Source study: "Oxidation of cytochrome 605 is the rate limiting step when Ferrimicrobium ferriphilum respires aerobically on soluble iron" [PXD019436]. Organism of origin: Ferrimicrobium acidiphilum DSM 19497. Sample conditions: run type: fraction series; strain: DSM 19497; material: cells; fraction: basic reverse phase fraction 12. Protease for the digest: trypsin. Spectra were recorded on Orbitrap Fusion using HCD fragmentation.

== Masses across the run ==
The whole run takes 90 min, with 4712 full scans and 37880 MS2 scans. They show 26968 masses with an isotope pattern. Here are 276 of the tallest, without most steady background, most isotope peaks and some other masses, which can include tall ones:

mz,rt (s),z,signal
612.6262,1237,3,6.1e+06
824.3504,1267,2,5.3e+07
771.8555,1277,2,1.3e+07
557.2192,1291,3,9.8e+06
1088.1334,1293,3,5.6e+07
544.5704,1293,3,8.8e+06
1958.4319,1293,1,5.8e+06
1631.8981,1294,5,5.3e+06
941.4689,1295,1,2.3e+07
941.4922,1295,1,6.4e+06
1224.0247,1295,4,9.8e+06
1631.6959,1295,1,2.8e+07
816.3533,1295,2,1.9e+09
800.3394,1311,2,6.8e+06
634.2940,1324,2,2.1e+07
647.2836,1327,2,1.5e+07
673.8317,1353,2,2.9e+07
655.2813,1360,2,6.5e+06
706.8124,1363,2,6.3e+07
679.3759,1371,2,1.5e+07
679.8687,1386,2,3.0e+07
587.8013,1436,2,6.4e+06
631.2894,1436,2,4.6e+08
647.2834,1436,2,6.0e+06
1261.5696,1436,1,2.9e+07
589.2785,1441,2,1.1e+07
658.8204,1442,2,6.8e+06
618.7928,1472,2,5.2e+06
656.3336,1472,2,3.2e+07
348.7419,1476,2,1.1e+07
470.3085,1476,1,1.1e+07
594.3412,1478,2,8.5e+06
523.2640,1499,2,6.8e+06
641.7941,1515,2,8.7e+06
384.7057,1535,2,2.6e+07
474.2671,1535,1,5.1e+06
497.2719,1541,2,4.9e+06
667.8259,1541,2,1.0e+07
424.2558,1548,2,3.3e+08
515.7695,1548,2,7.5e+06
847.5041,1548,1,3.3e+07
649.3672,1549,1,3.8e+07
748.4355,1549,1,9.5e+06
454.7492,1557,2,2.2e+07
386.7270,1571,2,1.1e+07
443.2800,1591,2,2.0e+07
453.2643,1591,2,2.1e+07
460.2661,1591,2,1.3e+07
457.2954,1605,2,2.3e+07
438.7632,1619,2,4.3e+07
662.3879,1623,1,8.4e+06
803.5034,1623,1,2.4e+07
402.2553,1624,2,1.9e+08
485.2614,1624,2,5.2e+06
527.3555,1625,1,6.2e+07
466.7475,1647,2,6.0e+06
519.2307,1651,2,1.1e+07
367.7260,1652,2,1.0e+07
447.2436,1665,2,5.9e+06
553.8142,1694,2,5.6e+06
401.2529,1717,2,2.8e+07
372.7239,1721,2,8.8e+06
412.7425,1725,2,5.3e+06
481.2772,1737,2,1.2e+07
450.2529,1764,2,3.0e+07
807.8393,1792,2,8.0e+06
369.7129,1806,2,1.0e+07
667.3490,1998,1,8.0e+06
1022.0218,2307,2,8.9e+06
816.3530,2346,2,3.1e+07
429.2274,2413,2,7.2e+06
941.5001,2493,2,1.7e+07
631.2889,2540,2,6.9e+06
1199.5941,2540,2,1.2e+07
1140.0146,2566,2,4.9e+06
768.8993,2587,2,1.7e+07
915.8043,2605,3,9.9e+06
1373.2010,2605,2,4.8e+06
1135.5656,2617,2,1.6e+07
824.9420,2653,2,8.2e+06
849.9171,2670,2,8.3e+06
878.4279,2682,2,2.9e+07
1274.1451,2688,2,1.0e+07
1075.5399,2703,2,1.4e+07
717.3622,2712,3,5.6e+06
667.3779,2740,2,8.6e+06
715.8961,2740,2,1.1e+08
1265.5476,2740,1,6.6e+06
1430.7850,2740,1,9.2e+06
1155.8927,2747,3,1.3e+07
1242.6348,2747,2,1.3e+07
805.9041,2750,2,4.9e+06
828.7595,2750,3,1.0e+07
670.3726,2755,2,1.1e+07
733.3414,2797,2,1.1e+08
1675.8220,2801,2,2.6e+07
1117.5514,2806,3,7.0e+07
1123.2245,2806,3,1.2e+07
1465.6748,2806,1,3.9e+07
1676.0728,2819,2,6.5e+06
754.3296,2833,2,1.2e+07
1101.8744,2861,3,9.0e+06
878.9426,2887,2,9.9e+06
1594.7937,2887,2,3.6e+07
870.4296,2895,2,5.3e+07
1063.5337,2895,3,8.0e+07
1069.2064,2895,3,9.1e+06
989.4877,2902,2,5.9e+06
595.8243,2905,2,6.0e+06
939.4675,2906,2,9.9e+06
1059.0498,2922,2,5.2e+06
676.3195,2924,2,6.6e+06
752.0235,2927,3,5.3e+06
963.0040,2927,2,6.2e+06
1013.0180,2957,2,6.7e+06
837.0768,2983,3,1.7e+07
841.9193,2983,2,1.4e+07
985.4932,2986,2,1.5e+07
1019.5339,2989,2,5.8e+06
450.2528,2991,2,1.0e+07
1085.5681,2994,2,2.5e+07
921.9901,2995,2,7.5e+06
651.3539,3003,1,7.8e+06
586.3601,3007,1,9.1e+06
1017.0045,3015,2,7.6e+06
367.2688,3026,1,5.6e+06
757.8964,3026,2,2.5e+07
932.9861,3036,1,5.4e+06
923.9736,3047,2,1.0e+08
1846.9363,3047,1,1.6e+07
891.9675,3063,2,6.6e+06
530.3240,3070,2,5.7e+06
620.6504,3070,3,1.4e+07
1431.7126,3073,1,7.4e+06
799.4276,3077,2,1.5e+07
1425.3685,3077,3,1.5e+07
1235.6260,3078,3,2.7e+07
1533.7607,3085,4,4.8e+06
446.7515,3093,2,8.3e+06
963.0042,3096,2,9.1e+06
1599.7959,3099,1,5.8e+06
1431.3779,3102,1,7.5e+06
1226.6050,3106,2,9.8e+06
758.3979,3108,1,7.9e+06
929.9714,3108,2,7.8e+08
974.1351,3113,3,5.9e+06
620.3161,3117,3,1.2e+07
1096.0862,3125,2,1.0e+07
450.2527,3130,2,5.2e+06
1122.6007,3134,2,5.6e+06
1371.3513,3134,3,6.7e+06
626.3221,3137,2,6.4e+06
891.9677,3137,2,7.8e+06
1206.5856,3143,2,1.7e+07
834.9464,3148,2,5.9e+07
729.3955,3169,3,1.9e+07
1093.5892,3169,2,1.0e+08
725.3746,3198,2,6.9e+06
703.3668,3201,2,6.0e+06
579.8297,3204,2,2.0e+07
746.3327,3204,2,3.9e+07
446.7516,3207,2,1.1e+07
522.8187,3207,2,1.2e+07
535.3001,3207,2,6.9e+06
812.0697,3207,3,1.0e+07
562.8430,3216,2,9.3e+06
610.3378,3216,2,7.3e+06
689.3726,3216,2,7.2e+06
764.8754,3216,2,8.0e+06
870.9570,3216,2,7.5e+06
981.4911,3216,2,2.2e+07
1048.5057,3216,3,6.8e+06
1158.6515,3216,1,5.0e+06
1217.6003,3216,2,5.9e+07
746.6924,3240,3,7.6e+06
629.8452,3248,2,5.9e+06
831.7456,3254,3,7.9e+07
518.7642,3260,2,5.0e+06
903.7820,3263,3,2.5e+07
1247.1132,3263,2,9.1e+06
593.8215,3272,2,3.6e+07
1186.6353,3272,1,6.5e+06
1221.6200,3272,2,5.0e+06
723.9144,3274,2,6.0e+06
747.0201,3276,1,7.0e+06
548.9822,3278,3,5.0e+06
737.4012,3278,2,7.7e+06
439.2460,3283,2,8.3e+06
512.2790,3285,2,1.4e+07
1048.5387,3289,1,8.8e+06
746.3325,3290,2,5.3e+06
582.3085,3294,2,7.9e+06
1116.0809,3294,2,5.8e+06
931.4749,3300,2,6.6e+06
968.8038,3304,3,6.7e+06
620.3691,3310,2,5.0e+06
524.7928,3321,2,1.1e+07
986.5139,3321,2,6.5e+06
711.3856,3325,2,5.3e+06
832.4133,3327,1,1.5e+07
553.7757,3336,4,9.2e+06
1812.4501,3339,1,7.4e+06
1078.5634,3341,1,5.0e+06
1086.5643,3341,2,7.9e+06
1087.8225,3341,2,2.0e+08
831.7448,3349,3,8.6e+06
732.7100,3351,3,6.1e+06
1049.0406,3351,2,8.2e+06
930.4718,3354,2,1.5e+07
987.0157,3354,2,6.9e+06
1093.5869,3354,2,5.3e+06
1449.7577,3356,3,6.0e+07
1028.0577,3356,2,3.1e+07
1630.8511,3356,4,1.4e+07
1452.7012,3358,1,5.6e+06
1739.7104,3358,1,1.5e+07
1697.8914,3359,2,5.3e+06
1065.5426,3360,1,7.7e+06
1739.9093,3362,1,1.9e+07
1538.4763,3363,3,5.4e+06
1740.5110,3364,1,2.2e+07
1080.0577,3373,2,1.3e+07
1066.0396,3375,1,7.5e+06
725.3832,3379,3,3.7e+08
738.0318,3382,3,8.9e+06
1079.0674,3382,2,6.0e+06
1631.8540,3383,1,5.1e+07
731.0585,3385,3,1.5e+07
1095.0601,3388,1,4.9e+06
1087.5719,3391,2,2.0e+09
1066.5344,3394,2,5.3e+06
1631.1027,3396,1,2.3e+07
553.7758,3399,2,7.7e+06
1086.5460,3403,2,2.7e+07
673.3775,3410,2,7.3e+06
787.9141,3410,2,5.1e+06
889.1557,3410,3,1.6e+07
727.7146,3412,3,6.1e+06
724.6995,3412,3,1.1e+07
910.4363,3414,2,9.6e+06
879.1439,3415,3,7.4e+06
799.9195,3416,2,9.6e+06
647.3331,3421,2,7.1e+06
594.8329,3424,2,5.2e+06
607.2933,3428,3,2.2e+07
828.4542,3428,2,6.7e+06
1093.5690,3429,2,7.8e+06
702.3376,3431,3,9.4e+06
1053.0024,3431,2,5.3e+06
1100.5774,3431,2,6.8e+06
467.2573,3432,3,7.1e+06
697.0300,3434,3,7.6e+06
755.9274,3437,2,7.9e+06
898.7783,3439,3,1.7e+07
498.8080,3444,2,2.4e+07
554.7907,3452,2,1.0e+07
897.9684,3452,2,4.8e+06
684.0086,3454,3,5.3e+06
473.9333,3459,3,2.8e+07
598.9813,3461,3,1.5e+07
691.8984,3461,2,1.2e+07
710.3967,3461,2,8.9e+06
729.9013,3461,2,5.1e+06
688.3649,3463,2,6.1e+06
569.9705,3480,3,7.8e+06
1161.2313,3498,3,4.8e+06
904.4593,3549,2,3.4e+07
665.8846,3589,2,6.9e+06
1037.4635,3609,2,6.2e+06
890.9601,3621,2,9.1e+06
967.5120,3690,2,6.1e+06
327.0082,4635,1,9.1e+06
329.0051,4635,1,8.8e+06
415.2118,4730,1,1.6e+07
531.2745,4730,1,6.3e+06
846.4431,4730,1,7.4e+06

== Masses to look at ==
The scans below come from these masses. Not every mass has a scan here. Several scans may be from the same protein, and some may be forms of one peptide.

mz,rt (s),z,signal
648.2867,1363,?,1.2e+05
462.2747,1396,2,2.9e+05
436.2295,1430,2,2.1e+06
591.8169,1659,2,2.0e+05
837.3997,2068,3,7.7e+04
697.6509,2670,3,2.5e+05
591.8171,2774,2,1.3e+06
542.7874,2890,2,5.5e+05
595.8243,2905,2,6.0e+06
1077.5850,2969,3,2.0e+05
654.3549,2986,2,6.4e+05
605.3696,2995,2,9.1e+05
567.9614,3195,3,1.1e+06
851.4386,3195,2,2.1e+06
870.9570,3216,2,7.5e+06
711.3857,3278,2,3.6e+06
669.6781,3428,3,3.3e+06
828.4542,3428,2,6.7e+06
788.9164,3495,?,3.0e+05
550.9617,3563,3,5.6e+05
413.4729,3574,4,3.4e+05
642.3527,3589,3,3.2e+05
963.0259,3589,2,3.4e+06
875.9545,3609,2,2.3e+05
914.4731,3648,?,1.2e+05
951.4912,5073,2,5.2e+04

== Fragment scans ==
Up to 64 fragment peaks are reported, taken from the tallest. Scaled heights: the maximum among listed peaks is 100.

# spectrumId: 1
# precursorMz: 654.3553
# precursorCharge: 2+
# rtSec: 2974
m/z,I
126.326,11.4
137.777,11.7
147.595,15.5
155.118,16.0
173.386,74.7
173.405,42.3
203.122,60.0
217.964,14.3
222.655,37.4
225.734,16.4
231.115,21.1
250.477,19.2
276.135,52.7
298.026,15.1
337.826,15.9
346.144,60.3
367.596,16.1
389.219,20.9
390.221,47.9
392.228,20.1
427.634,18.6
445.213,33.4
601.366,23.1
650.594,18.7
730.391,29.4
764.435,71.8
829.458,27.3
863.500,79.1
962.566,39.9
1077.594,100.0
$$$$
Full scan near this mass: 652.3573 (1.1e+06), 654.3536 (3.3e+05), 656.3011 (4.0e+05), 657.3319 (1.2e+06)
Possible identities:
- VMDVVYQVNLK | 99%
Matched peaks: 203.12 is a2, 231.12 is b2, 346.14 is b3, 445.21 is b4, 601.37 is y5, 764.44 is y6, 863.50 is y7, 962.57 is y8, 1077.59 is y9

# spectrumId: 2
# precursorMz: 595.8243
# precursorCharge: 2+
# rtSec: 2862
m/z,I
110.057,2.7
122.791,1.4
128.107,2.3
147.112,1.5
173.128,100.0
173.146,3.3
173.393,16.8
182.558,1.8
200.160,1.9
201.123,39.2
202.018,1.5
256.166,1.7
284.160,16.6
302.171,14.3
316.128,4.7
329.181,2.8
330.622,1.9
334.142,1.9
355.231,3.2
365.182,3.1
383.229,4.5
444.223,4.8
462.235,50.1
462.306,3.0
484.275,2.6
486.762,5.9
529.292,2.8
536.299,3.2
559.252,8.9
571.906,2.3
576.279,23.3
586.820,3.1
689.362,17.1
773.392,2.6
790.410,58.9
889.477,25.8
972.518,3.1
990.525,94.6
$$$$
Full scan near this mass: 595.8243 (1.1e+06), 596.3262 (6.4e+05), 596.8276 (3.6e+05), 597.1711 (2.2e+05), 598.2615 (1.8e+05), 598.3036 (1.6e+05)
Possible identities: unassigned

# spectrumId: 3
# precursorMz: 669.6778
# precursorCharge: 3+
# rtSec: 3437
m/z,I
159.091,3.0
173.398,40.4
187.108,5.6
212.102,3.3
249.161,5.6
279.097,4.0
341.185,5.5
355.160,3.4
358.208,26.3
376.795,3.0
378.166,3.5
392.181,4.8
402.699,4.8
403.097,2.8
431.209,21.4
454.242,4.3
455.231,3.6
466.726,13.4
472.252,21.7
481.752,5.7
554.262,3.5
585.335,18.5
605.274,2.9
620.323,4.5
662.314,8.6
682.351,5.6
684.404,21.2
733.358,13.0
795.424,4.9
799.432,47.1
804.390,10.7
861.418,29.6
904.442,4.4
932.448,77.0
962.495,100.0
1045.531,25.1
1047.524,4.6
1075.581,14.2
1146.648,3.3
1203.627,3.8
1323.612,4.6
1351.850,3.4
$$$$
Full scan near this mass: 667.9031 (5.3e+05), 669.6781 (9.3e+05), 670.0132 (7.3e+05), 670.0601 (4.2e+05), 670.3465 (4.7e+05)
Possible identities:
- SYKPDAAAGAIYDVINPNK | 99%
Matched peaks: 212.10 is internal-NP, 279.10 is internal-YD, 341.19 is y3-17, 355.16 is internal-PDAA, 358.21 is y3, 378.17 is internal-YDV, 392.18 is internal-IYD, 402.70 is b8^2+, 431.21 is b9^2+, 454.24 is y4-18, 455.23 is y4-17, 466.73 is b10^2+, 472.25 is y4, 481.75 is y8^2+, 585.34 is y5, 662.31 is b6, 684.40 is y6, 733.36 is b7, 799.43 is y7, 804.39 is b8, 861.42 is b9, 932.45 is b10, 962.50 is y8, 1045.53 is b11, 1075.58 is y9, 1203.63 is y11, 1323.61 is b13

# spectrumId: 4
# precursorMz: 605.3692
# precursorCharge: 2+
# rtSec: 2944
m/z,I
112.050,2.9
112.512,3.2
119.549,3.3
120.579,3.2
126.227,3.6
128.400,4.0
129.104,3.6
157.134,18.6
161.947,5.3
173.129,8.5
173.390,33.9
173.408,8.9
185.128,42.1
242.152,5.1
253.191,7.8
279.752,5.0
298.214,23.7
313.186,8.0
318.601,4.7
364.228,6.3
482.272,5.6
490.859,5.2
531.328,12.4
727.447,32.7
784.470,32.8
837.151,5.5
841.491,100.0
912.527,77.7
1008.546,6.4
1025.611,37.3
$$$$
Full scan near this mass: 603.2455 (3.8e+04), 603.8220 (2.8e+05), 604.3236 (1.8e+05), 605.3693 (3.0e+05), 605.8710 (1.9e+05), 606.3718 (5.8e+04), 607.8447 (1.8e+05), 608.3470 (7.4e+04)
Possible identities:
- IALAGGPVGIVSR | 99%
Matched peaks: 157.13 is a2, 185.13 is b2, 242.15 is internal-LAG, 298.21 is b3, 313.19 is internal-ALAG, 364.23 is y7^2+, 531.33 is y5, 727.45 is y7, 784.47 is y8, 841.49 is y9, 912.53 is y10, 1025.61 is y11

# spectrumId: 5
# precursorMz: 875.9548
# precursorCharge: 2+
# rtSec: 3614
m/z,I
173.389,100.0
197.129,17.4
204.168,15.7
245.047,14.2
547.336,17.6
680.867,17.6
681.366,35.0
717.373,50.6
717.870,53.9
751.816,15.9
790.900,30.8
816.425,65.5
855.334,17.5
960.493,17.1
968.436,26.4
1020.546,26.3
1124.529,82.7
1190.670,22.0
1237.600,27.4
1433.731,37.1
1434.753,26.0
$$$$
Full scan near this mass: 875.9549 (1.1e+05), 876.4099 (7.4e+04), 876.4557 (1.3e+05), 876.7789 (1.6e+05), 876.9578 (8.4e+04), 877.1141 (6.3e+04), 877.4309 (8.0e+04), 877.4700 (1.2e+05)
Possible identities:
- GIFPVIGVIDESGYQ(deam)R | 75%
- anything else | 25%
Matched peaks: 717.37 is y13^2+, 717.87 is y13^2+ isotope, 790.90 is y14^2+, 855.33 is y7, 968.44 is y8, 1124.53 is y10, 1237.60 is y11, 1433.73 is y13

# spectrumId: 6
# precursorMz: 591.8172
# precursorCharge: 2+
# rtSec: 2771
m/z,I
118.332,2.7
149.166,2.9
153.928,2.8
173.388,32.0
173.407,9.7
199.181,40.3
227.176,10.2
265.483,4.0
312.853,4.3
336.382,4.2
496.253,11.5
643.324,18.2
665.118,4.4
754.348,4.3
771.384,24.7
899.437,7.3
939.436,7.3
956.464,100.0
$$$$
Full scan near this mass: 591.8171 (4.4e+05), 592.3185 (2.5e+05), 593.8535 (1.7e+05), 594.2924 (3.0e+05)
Possible identities:
- LIGQQFSYAR | 99%
Matched peaks: 199.18 is a2, 227.18 is b2, 496.25 is y4, 643.32 is y5, 754.35 is y6-17, 771.38 is y6, 899.44 is y7, 939.44 is y8-17, 956.46 is y8

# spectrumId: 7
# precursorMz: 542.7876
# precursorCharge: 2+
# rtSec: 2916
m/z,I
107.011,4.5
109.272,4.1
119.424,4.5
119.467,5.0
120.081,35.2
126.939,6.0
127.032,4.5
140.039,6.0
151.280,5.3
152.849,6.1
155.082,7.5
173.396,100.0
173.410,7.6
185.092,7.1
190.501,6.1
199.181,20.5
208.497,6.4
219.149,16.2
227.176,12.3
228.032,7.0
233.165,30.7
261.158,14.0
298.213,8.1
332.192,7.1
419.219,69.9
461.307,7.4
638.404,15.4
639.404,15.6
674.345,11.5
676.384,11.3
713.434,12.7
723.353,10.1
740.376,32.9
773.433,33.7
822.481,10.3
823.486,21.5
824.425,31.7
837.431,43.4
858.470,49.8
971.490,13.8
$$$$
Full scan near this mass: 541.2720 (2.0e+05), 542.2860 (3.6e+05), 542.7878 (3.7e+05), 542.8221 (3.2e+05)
Possible identities:
- IFTYDIAGGK | 90%
Matched peaks: 120.08 is imm(F), 233.17 is a2, 261.16 is b2, 332.19 is y4, 824.43 is b7, 971.49 is y9

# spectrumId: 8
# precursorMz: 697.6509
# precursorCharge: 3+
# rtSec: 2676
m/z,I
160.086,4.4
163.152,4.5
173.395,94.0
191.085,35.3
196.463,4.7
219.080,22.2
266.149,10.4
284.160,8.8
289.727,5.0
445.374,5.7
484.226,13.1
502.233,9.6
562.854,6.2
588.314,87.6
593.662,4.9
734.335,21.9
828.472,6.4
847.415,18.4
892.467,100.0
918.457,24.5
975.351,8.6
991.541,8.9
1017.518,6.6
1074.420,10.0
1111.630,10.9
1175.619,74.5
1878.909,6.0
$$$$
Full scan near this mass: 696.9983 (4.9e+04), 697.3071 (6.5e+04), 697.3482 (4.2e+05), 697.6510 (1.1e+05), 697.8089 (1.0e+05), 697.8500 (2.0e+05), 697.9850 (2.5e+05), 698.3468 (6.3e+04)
Possible identities:
- DQGELSDDDVVAIDVESER | 90%
Matched peaks: 502.23 is y4-18, 734.34 is y6, 847.42 is y7, 918.46 is y8, 975.35 is b9, 1017.52 is y9, 1074.42 is b10

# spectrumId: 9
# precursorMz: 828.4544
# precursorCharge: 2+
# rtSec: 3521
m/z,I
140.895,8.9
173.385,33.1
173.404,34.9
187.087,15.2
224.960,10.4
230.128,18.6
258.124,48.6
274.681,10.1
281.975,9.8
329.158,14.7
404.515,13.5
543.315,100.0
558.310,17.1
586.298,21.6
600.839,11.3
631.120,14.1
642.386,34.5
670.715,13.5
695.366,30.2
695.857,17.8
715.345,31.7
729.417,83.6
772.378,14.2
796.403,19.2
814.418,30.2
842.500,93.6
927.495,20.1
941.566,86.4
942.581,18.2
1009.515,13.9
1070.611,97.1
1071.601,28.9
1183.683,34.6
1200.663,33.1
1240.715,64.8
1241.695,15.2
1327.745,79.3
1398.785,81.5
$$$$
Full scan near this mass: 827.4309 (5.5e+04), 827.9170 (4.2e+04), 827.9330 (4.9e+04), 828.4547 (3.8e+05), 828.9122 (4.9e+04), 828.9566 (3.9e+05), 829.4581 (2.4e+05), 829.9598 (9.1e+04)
Possible identities:
- AWASGLEVLSVPEAVK | 99%
Matched peaks: 230.13 is a2, 258.12 is b2, 329.16 is b3, 543.32 is y5, 586.30 is b6, 642.39 is y6, 715.35 is b7, 729.42 is y7, 796.40 is b8-18, 814.42 is b8, 842.50 is y8, 927.50 is b9, 941.57 is y9, 1070.61 is y10, 1183.68 is y11, 1240.72 is y12, 1327.75 is y13, 1398.79 is y14

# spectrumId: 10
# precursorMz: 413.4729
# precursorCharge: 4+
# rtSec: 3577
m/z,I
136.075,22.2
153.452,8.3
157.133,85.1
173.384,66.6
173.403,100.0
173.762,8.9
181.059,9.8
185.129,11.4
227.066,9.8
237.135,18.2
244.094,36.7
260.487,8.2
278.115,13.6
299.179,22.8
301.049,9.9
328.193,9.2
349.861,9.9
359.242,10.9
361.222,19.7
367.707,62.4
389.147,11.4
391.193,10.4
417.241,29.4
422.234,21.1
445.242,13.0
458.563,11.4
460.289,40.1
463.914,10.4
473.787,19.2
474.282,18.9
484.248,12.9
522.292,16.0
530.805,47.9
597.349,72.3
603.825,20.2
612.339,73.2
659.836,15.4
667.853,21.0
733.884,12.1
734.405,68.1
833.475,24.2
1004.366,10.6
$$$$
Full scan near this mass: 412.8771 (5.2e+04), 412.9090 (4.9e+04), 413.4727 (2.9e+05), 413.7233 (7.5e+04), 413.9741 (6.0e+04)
Possible identities:
- AIDQYNLVHHVVSR | 99%
Matched peaks: 136.08 is imm(Y), 157.13 is a2, 185.13 is b2, 237.14 is internal-VH, 244.09 is internal-DQ, 278.12 is internal-YN, 299.18 is y5^2+, 361.22 is y3, 367.71 is y6^2+, 417.24 is y7^2+, 460.29 is y4, 463.91 is b12^3+, 473.79 is y8^2+, 522.29 is y9-17^2+, 530.81 is y9^2+, 597.35 is y5, 603.83 is y10-17^2+, 612.34 is y10^2+, 667.85 is y11-17^2+, 733.88 is y12^2+, 734.41 is y6, 833.48 is y7

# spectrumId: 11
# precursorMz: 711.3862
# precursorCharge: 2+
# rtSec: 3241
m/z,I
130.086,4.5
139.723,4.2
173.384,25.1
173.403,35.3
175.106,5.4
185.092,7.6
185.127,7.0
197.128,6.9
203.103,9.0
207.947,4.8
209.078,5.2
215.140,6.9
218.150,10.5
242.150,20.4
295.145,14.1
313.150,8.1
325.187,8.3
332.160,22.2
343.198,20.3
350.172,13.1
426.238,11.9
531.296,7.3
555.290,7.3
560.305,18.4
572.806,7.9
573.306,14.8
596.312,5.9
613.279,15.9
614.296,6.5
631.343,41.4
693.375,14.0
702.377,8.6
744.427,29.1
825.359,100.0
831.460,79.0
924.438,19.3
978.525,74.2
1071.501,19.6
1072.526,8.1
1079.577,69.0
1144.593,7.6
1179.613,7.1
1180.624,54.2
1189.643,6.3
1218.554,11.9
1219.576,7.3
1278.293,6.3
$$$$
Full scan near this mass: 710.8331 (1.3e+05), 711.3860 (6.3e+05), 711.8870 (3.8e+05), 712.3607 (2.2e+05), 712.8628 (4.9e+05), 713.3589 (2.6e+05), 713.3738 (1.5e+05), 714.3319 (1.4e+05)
Possible identities:
- GALTTFSIANDLAK | 99%
Matched peaks: 130.09 is y1-17, 185.09 is internal-TT-18, 185.13 is internal-AL, 197.13 is internal-LT-18, 203.10 is internal-TT, 215.14 is internal-LT, 218.15 is y2, 242.15 is b3, 325.19 is b4-18, 332.16 is internal-TTF-18, 343.20 is b4, 350.17 is internal-TTF, 426.24 is b5-18, 560.31 is y5, 573.31 is b6-18, 631.34 is y6, 702.38 is prec-18^2+, 744.43 is y7, 831.46 is y8, 978.53 is y9, 1079.58 is y10, 1180.62 is y11

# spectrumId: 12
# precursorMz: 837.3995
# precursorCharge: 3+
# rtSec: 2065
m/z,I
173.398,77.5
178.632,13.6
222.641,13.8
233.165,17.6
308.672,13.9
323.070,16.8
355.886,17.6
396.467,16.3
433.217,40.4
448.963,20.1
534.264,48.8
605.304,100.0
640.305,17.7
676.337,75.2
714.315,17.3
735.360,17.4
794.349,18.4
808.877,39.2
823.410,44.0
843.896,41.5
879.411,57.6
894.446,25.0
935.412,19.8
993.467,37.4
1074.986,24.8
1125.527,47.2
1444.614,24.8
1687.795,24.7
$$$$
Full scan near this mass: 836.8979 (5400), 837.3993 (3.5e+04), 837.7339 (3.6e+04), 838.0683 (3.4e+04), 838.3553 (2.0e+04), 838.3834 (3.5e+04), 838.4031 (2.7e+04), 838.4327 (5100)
Possible identities:
- IFTYDIAGGKYEEEAFAATGSGGR | 99%
Matched peaks: 233.17 is a2, 433.22 is y5, 534.26 is y6, 605.30 is y7, 640.31 is b5, 676.34 is y8, 714.32 is y14-17^2+, 808.88 is b14^2+, 823.41 is y9, 843.90 is y17^2+, 879.41 is y18^2+, 894.45 is y10, 993.47 is y20^2+, 1074.99 is y21^2+, 1125.53 is y22^2+, 1687.80 is b15

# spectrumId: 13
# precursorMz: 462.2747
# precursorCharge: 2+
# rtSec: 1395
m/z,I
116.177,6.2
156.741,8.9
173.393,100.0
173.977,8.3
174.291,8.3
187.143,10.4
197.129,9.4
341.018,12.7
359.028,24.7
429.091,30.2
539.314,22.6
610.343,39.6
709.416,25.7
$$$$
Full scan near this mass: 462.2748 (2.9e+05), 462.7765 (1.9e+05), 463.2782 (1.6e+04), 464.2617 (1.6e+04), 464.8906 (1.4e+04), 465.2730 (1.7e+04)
Possible identities:
- LTVAGLGHR | 90%
Matched peaks: 187.14 is a2, 197.13 is b2-18, 539.31 is y5, 610.34 is y6, 709.42 is y7

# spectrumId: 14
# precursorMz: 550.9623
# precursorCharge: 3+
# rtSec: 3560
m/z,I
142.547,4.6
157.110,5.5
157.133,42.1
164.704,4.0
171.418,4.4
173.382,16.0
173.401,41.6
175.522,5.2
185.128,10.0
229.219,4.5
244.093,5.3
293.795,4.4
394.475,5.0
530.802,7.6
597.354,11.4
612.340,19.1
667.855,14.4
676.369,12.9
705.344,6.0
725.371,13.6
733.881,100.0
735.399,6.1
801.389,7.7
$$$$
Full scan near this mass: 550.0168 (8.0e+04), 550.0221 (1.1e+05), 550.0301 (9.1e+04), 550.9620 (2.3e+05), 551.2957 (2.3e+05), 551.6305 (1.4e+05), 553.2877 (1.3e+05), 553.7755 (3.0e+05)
Same neutral mass as scan 10, at another charge and at about the same time. Recurring here: that scan's b2, y5, y9^2+, y10^2+ and y12^2+.
Possible identities:
- AIDQYNLVHHVVSR | 90%
Matched peaks: 157.11 is y1-18, 157.13 is a2, 185.13 is b2, 244.09 is internal-DQ, 530.80 is y9^2+, 597.35 is y5, 612.34 is y10^2+, 667.86 is y11-17^2+, 676.37 is y11^2+, 725.37 is y12-17^2+, 733.88 is y12^2+, 801.39 is b7-17

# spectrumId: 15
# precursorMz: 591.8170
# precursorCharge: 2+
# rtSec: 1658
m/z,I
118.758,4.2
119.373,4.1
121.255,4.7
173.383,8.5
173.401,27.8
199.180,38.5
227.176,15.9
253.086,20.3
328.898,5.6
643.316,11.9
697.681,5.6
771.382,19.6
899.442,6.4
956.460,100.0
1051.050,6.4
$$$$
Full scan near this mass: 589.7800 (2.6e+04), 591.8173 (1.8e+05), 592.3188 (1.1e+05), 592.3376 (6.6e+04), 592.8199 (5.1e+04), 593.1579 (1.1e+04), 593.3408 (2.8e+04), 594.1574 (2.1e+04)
Same precursor as scan 6, but 19 min earlier. Recurring here: scan 6's b2, y5, y6, y7 and y8.
Possible identities:
- LIGQQFSYAR | 90%
Matched peaks: 199.18 is a2, 227.18 is b2, 643.32 is y5, 771.38 is y6, 899.44 is y7, 956.46 is y8

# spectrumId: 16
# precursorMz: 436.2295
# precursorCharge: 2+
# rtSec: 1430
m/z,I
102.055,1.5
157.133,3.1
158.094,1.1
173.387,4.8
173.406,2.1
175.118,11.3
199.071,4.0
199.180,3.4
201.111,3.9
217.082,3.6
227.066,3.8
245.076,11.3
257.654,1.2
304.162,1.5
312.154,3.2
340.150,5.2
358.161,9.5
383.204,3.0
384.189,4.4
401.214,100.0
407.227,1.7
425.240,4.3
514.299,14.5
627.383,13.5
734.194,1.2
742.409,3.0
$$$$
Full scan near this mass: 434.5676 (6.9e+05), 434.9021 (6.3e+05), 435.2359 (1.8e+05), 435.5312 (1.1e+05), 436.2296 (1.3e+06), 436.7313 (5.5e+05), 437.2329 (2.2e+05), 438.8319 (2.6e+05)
Possible identities:
- EDLIPER | 99%
Matched peaks: 102.06 is a1, 158.09 is y1-17, 175.12 is y1, 217.08 is a2, 227.07 is b2-18, 245.08 is b2, 257.65 is y4^2+, 304.16 is y2, 340.15 is b3-18, 358.16 is b3, 383.20 is y3-18, 384.19 is y3-17, 401.21 is y3, 514.30 is y4, 627.38 is y5, 742.41 is y6

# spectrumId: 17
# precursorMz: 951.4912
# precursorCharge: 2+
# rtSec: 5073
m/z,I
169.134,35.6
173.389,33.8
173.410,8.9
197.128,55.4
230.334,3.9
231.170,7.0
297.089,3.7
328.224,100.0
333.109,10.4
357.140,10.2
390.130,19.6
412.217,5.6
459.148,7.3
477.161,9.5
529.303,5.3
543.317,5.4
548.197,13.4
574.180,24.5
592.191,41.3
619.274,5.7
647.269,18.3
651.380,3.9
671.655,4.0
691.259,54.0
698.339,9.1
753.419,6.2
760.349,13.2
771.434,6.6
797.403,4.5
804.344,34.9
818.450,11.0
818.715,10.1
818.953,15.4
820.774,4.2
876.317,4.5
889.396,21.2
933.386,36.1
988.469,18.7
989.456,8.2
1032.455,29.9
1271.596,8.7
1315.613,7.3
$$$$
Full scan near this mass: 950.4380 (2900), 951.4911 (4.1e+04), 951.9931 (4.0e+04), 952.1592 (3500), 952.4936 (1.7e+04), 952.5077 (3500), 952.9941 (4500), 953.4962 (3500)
Possible identities: unassigned

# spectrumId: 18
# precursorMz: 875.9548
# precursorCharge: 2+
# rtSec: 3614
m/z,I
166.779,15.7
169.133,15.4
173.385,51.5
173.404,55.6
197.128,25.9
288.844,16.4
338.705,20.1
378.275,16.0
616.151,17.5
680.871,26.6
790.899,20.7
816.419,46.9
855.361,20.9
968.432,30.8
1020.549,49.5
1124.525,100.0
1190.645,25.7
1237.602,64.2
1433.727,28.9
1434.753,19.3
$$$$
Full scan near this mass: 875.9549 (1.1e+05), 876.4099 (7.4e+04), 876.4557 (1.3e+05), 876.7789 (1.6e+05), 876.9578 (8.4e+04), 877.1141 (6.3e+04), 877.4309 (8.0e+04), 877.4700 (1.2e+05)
Possible identities:
- GIFPVIGVIDESGYQ(deam)R | 80%
- anything else | 20%
Matched peaks: 790.90 is y14^2+, 855.36 is y7, 968.43 is y8, 1124.53 is y10, 1237.60 is y11, 1433.73 is y13

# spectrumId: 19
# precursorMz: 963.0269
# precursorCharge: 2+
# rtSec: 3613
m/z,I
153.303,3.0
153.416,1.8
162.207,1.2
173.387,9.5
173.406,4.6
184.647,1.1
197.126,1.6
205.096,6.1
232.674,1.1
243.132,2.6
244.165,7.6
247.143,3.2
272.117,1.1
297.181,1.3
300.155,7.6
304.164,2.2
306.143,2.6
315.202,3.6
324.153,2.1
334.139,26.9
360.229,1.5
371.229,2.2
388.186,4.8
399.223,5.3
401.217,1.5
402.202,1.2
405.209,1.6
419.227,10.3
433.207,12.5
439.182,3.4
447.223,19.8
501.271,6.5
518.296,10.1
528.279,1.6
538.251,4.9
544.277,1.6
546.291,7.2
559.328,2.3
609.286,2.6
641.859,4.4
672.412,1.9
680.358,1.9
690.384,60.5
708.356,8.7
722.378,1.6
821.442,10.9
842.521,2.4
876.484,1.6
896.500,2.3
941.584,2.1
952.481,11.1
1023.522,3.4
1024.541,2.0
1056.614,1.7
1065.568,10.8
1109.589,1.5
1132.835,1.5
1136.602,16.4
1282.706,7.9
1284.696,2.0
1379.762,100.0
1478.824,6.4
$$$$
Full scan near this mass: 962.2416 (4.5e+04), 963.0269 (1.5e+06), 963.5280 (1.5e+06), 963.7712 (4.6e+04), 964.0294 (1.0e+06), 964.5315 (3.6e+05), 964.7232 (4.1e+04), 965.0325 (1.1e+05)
Possible identities:
- FGEIVPPEDVAVIMIAPK | 99%
Matched peaks: 197.13 is internal-VP, 205.10 is b2, 243.13 is internal-EI, 244.17 is y2, 300.16 is internal-GEI, 306.14 is a3, 315.20 is y3, 324.15 is internal-PPE, 334.14 is b3, 399.22 is internal-GEIV, 419.23 is a4, 439.18 is internal-PPED, 447.22 is b4, 518.30 is a5, 528.28 is b5-18, 538.25 is internal-PPEDV, 546.29 is b5, 559.33 is y5, 609.29 is internal-PPEDVA, 641.86 is y12^2+, 672.41 is y6, 690.38 is y13^2+, 722.38 is b7-18, 842.52 is y8, 941.58 is y9, 1056.61 is y10, 1282.71 is y12, 1379.76 is y13, 1478.82 is y14

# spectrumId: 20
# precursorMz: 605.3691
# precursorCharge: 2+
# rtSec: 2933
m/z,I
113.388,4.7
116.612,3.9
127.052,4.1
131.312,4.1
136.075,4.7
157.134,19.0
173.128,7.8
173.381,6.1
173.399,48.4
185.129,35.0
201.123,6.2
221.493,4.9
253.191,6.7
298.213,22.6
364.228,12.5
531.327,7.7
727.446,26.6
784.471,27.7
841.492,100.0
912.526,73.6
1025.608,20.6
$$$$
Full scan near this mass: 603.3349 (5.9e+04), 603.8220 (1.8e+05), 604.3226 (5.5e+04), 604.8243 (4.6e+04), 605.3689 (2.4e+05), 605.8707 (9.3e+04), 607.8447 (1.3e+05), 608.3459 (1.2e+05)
The same precursor as scan 4 and at about the same time. Recurring here: that scan's b3, y5, y7, y7^2+, y8, y9, y10 and y11.
Possible identities:
- IALAGGPVGIVSR | 99%
Matched peaks: 157.13 is a2, 185.13 is b2, 298.21 is b3, 364.23 is y7^2+, 531.33 is y5, 727.45 is y7, 784.47 is y8, 841.49 is y9, 912.53 is y10, 1025.61 is y11

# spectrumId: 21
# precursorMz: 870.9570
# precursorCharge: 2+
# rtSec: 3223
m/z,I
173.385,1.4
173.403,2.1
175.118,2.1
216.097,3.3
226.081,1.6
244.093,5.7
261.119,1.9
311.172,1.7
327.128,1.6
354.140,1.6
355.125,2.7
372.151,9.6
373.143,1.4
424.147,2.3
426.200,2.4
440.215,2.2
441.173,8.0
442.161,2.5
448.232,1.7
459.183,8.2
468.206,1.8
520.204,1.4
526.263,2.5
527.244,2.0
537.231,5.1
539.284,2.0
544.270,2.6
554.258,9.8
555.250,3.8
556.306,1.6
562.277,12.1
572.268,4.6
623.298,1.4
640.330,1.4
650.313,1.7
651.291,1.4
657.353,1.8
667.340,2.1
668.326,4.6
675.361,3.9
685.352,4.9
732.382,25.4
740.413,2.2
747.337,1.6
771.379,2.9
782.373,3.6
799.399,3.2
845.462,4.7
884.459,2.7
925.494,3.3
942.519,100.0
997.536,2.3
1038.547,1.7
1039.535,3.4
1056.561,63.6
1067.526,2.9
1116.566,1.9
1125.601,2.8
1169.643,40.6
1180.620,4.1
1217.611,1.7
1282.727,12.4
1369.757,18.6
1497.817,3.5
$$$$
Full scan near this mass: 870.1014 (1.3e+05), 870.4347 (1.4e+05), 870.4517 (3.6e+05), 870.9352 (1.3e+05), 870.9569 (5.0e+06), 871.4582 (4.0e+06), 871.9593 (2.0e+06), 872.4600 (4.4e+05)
Possible identities: unassigned

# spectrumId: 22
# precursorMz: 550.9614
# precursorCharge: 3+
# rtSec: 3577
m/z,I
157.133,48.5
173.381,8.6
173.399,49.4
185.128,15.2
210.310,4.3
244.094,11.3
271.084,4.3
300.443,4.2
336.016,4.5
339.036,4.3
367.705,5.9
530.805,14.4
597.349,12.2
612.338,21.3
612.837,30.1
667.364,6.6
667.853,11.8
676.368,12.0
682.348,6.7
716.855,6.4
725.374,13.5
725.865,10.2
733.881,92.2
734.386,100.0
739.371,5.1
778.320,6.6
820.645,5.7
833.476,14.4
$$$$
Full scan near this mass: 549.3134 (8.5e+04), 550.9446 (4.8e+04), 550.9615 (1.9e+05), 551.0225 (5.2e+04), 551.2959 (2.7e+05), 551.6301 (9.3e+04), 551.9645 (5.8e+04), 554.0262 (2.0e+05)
The same neutral mass as scan 10, at another charge and at about the same time. Recurring here: that scan's b2, y5, y6^2+, y7, y9^2+, y10^2+ and y12^2+.
Possible identities:
- AIDQYNLVHHVVSR | 99%
Matched peaks: 157.13 is a2, 185.13 is b2, 244.09 is internal-DQ, 367.71 is y6^2+, 530.81 is y9^2+, 597.35 is y5, 612.34 is y10^2+, 612.84 is y10^2+ isotope, 667.36 is y11-18^2+, 667.85 is y11-17^2+, 676.37 is y11^2+, 725.37 is y12-17^2+, 733.88 is y12^2+, 734.39 is y12^2+ isotope, 833.48 is y7

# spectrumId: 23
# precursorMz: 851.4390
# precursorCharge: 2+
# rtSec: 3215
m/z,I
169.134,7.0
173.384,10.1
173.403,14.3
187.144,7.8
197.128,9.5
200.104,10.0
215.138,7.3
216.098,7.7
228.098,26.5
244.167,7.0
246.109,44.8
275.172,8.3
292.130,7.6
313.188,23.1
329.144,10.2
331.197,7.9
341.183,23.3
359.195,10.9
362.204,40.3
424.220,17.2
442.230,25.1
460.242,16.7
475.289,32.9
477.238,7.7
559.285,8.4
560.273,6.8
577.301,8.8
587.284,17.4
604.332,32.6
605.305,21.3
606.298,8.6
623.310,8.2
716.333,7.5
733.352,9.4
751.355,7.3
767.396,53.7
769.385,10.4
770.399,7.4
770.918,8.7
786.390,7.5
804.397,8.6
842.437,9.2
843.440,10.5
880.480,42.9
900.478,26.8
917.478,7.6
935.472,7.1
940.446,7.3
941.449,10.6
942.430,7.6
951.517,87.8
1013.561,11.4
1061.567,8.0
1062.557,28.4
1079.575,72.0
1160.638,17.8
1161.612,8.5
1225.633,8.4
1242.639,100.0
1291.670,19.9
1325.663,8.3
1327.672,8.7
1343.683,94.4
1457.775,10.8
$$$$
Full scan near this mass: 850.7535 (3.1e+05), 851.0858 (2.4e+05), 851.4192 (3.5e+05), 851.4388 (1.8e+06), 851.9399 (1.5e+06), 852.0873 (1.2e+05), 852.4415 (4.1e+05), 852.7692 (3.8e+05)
Possible identities:
- SGTLTYQALYELSQK | 99%
Matched peaks: 187.14 is internal-TL-28, 197.13 is internal-TL-18, 200.10 is internal-QA, 215.14 is internal-TL, 216.10 is internal-SQ, 228.10 is b3-18, 246.11 is b3, 275.17 is y2, 292.13 is internal-YQ, 313.19 is internal-QAL, 331.20 is a4, 341.18 is b4-18, 359.20 is b4, 362.20 is y3, 442.23 is b5-18, 460.24 is b5, 475.29 is y4, 477.24 is internal-ALYE, 604.33 is y5, 623.31 is b6, 733.35 is b7-18, 767.40 is y6, 804.40 is b8-18, 842.44 is prec-18^2+, 880.48 is y7, 917.48 is b9-18, 951.52 is y8, 1061.57 is y9-18, 1062.56 is y9-17, 1079.58 is y9, 1242.64 is y10, 1343.68 is y11

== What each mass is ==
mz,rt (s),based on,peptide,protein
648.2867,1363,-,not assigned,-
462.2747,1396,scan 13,LTVAGLGHR,Coproheme decarboxylase (A0A0D8FWF2)
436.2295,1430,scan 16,EDLIPER,nqo8
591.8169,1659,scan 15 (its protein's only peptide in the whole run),LIGQQFSYAR,kdpC1 (rests on one peptide)
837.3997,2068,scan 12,IFTYDIAGGKYEEEAFAATGSGGR,prcB
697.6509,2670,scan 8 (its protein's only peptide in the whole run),DQGELSDDDVVAIDVESER,bkdA (rests on one peptide)
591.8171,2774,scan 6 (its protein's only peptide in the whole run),LIGQQFSYAR,kdpC1 (rests on one peptide)
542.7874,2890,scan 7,IFTYDIAGGK,prcB
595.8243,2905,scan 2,not assigned,-
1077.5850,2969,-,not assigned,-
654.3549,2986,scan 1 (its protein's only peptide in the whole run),VMDVVYQVNLK,budC (rests on one peptide)
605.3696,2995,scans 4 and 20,IALAGGPVGIVSR,sucD
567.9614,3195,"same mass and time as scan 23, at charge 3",SGTLTYQALYELSQK,sucD
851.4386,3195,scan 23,SGTLTYQALYELSQK,sucD
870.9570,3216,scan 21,not assigned,-
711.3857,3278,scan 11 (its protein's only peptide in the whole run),GALTTFSIANDLAK,kdpB2 (rests on one peptide)
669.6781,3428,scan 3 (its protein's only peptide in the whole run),SYKPDAAAGAIYDVINPNK,DUF4331 domain-containing protein (A0A0D8FVY5) (rests on one peptide)
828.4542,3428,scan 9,AWASGLEVLSVPEAVK,ilvC
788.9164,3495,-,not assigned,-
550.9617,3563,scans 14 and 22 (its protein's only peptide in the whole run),AIDQYNLVHHVVSR,pduF (rests on one peptide)
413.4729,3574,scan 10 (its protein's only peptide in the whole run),AIDQYNLVHHVVSR,pduF (rests on one peptide)
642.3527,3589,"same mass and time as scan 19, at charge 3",FGEIVPPEDVAVIMIAPK,ilvC
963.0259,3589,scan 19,FGEIVPPEDVAVIMIAPK,ilvC
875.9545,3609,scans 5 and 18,GIFPVIGVIDESGYQ(deam)R (uncertain),"prcB, if the peptide is right"
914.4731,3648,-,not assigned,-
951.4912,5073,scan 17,not assigned,-

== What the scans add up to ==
- Scans 4, 20 and 23: 2 peptides of Succinate--CoA ligase [ADP-forming] subunit alpha (sucD, A0A0D8FSZ0). These scans cover residues 144-171 of its 294 residues.
- Scans 7 and 12: 2 peptides of Proteasome subunit beta (prcB, A0A0D8FX72). These scans cover residues 162-185 of its 269 residues. Scans 5 and 18 may belong here too.
- Scans 9 and 19: 2 peptides of Ketol-acid reductoisomerase (NADP(+)) (ilvC, A0A0D8FW30). These scans cover residues 57-72 and 114-131 of its 340 residues.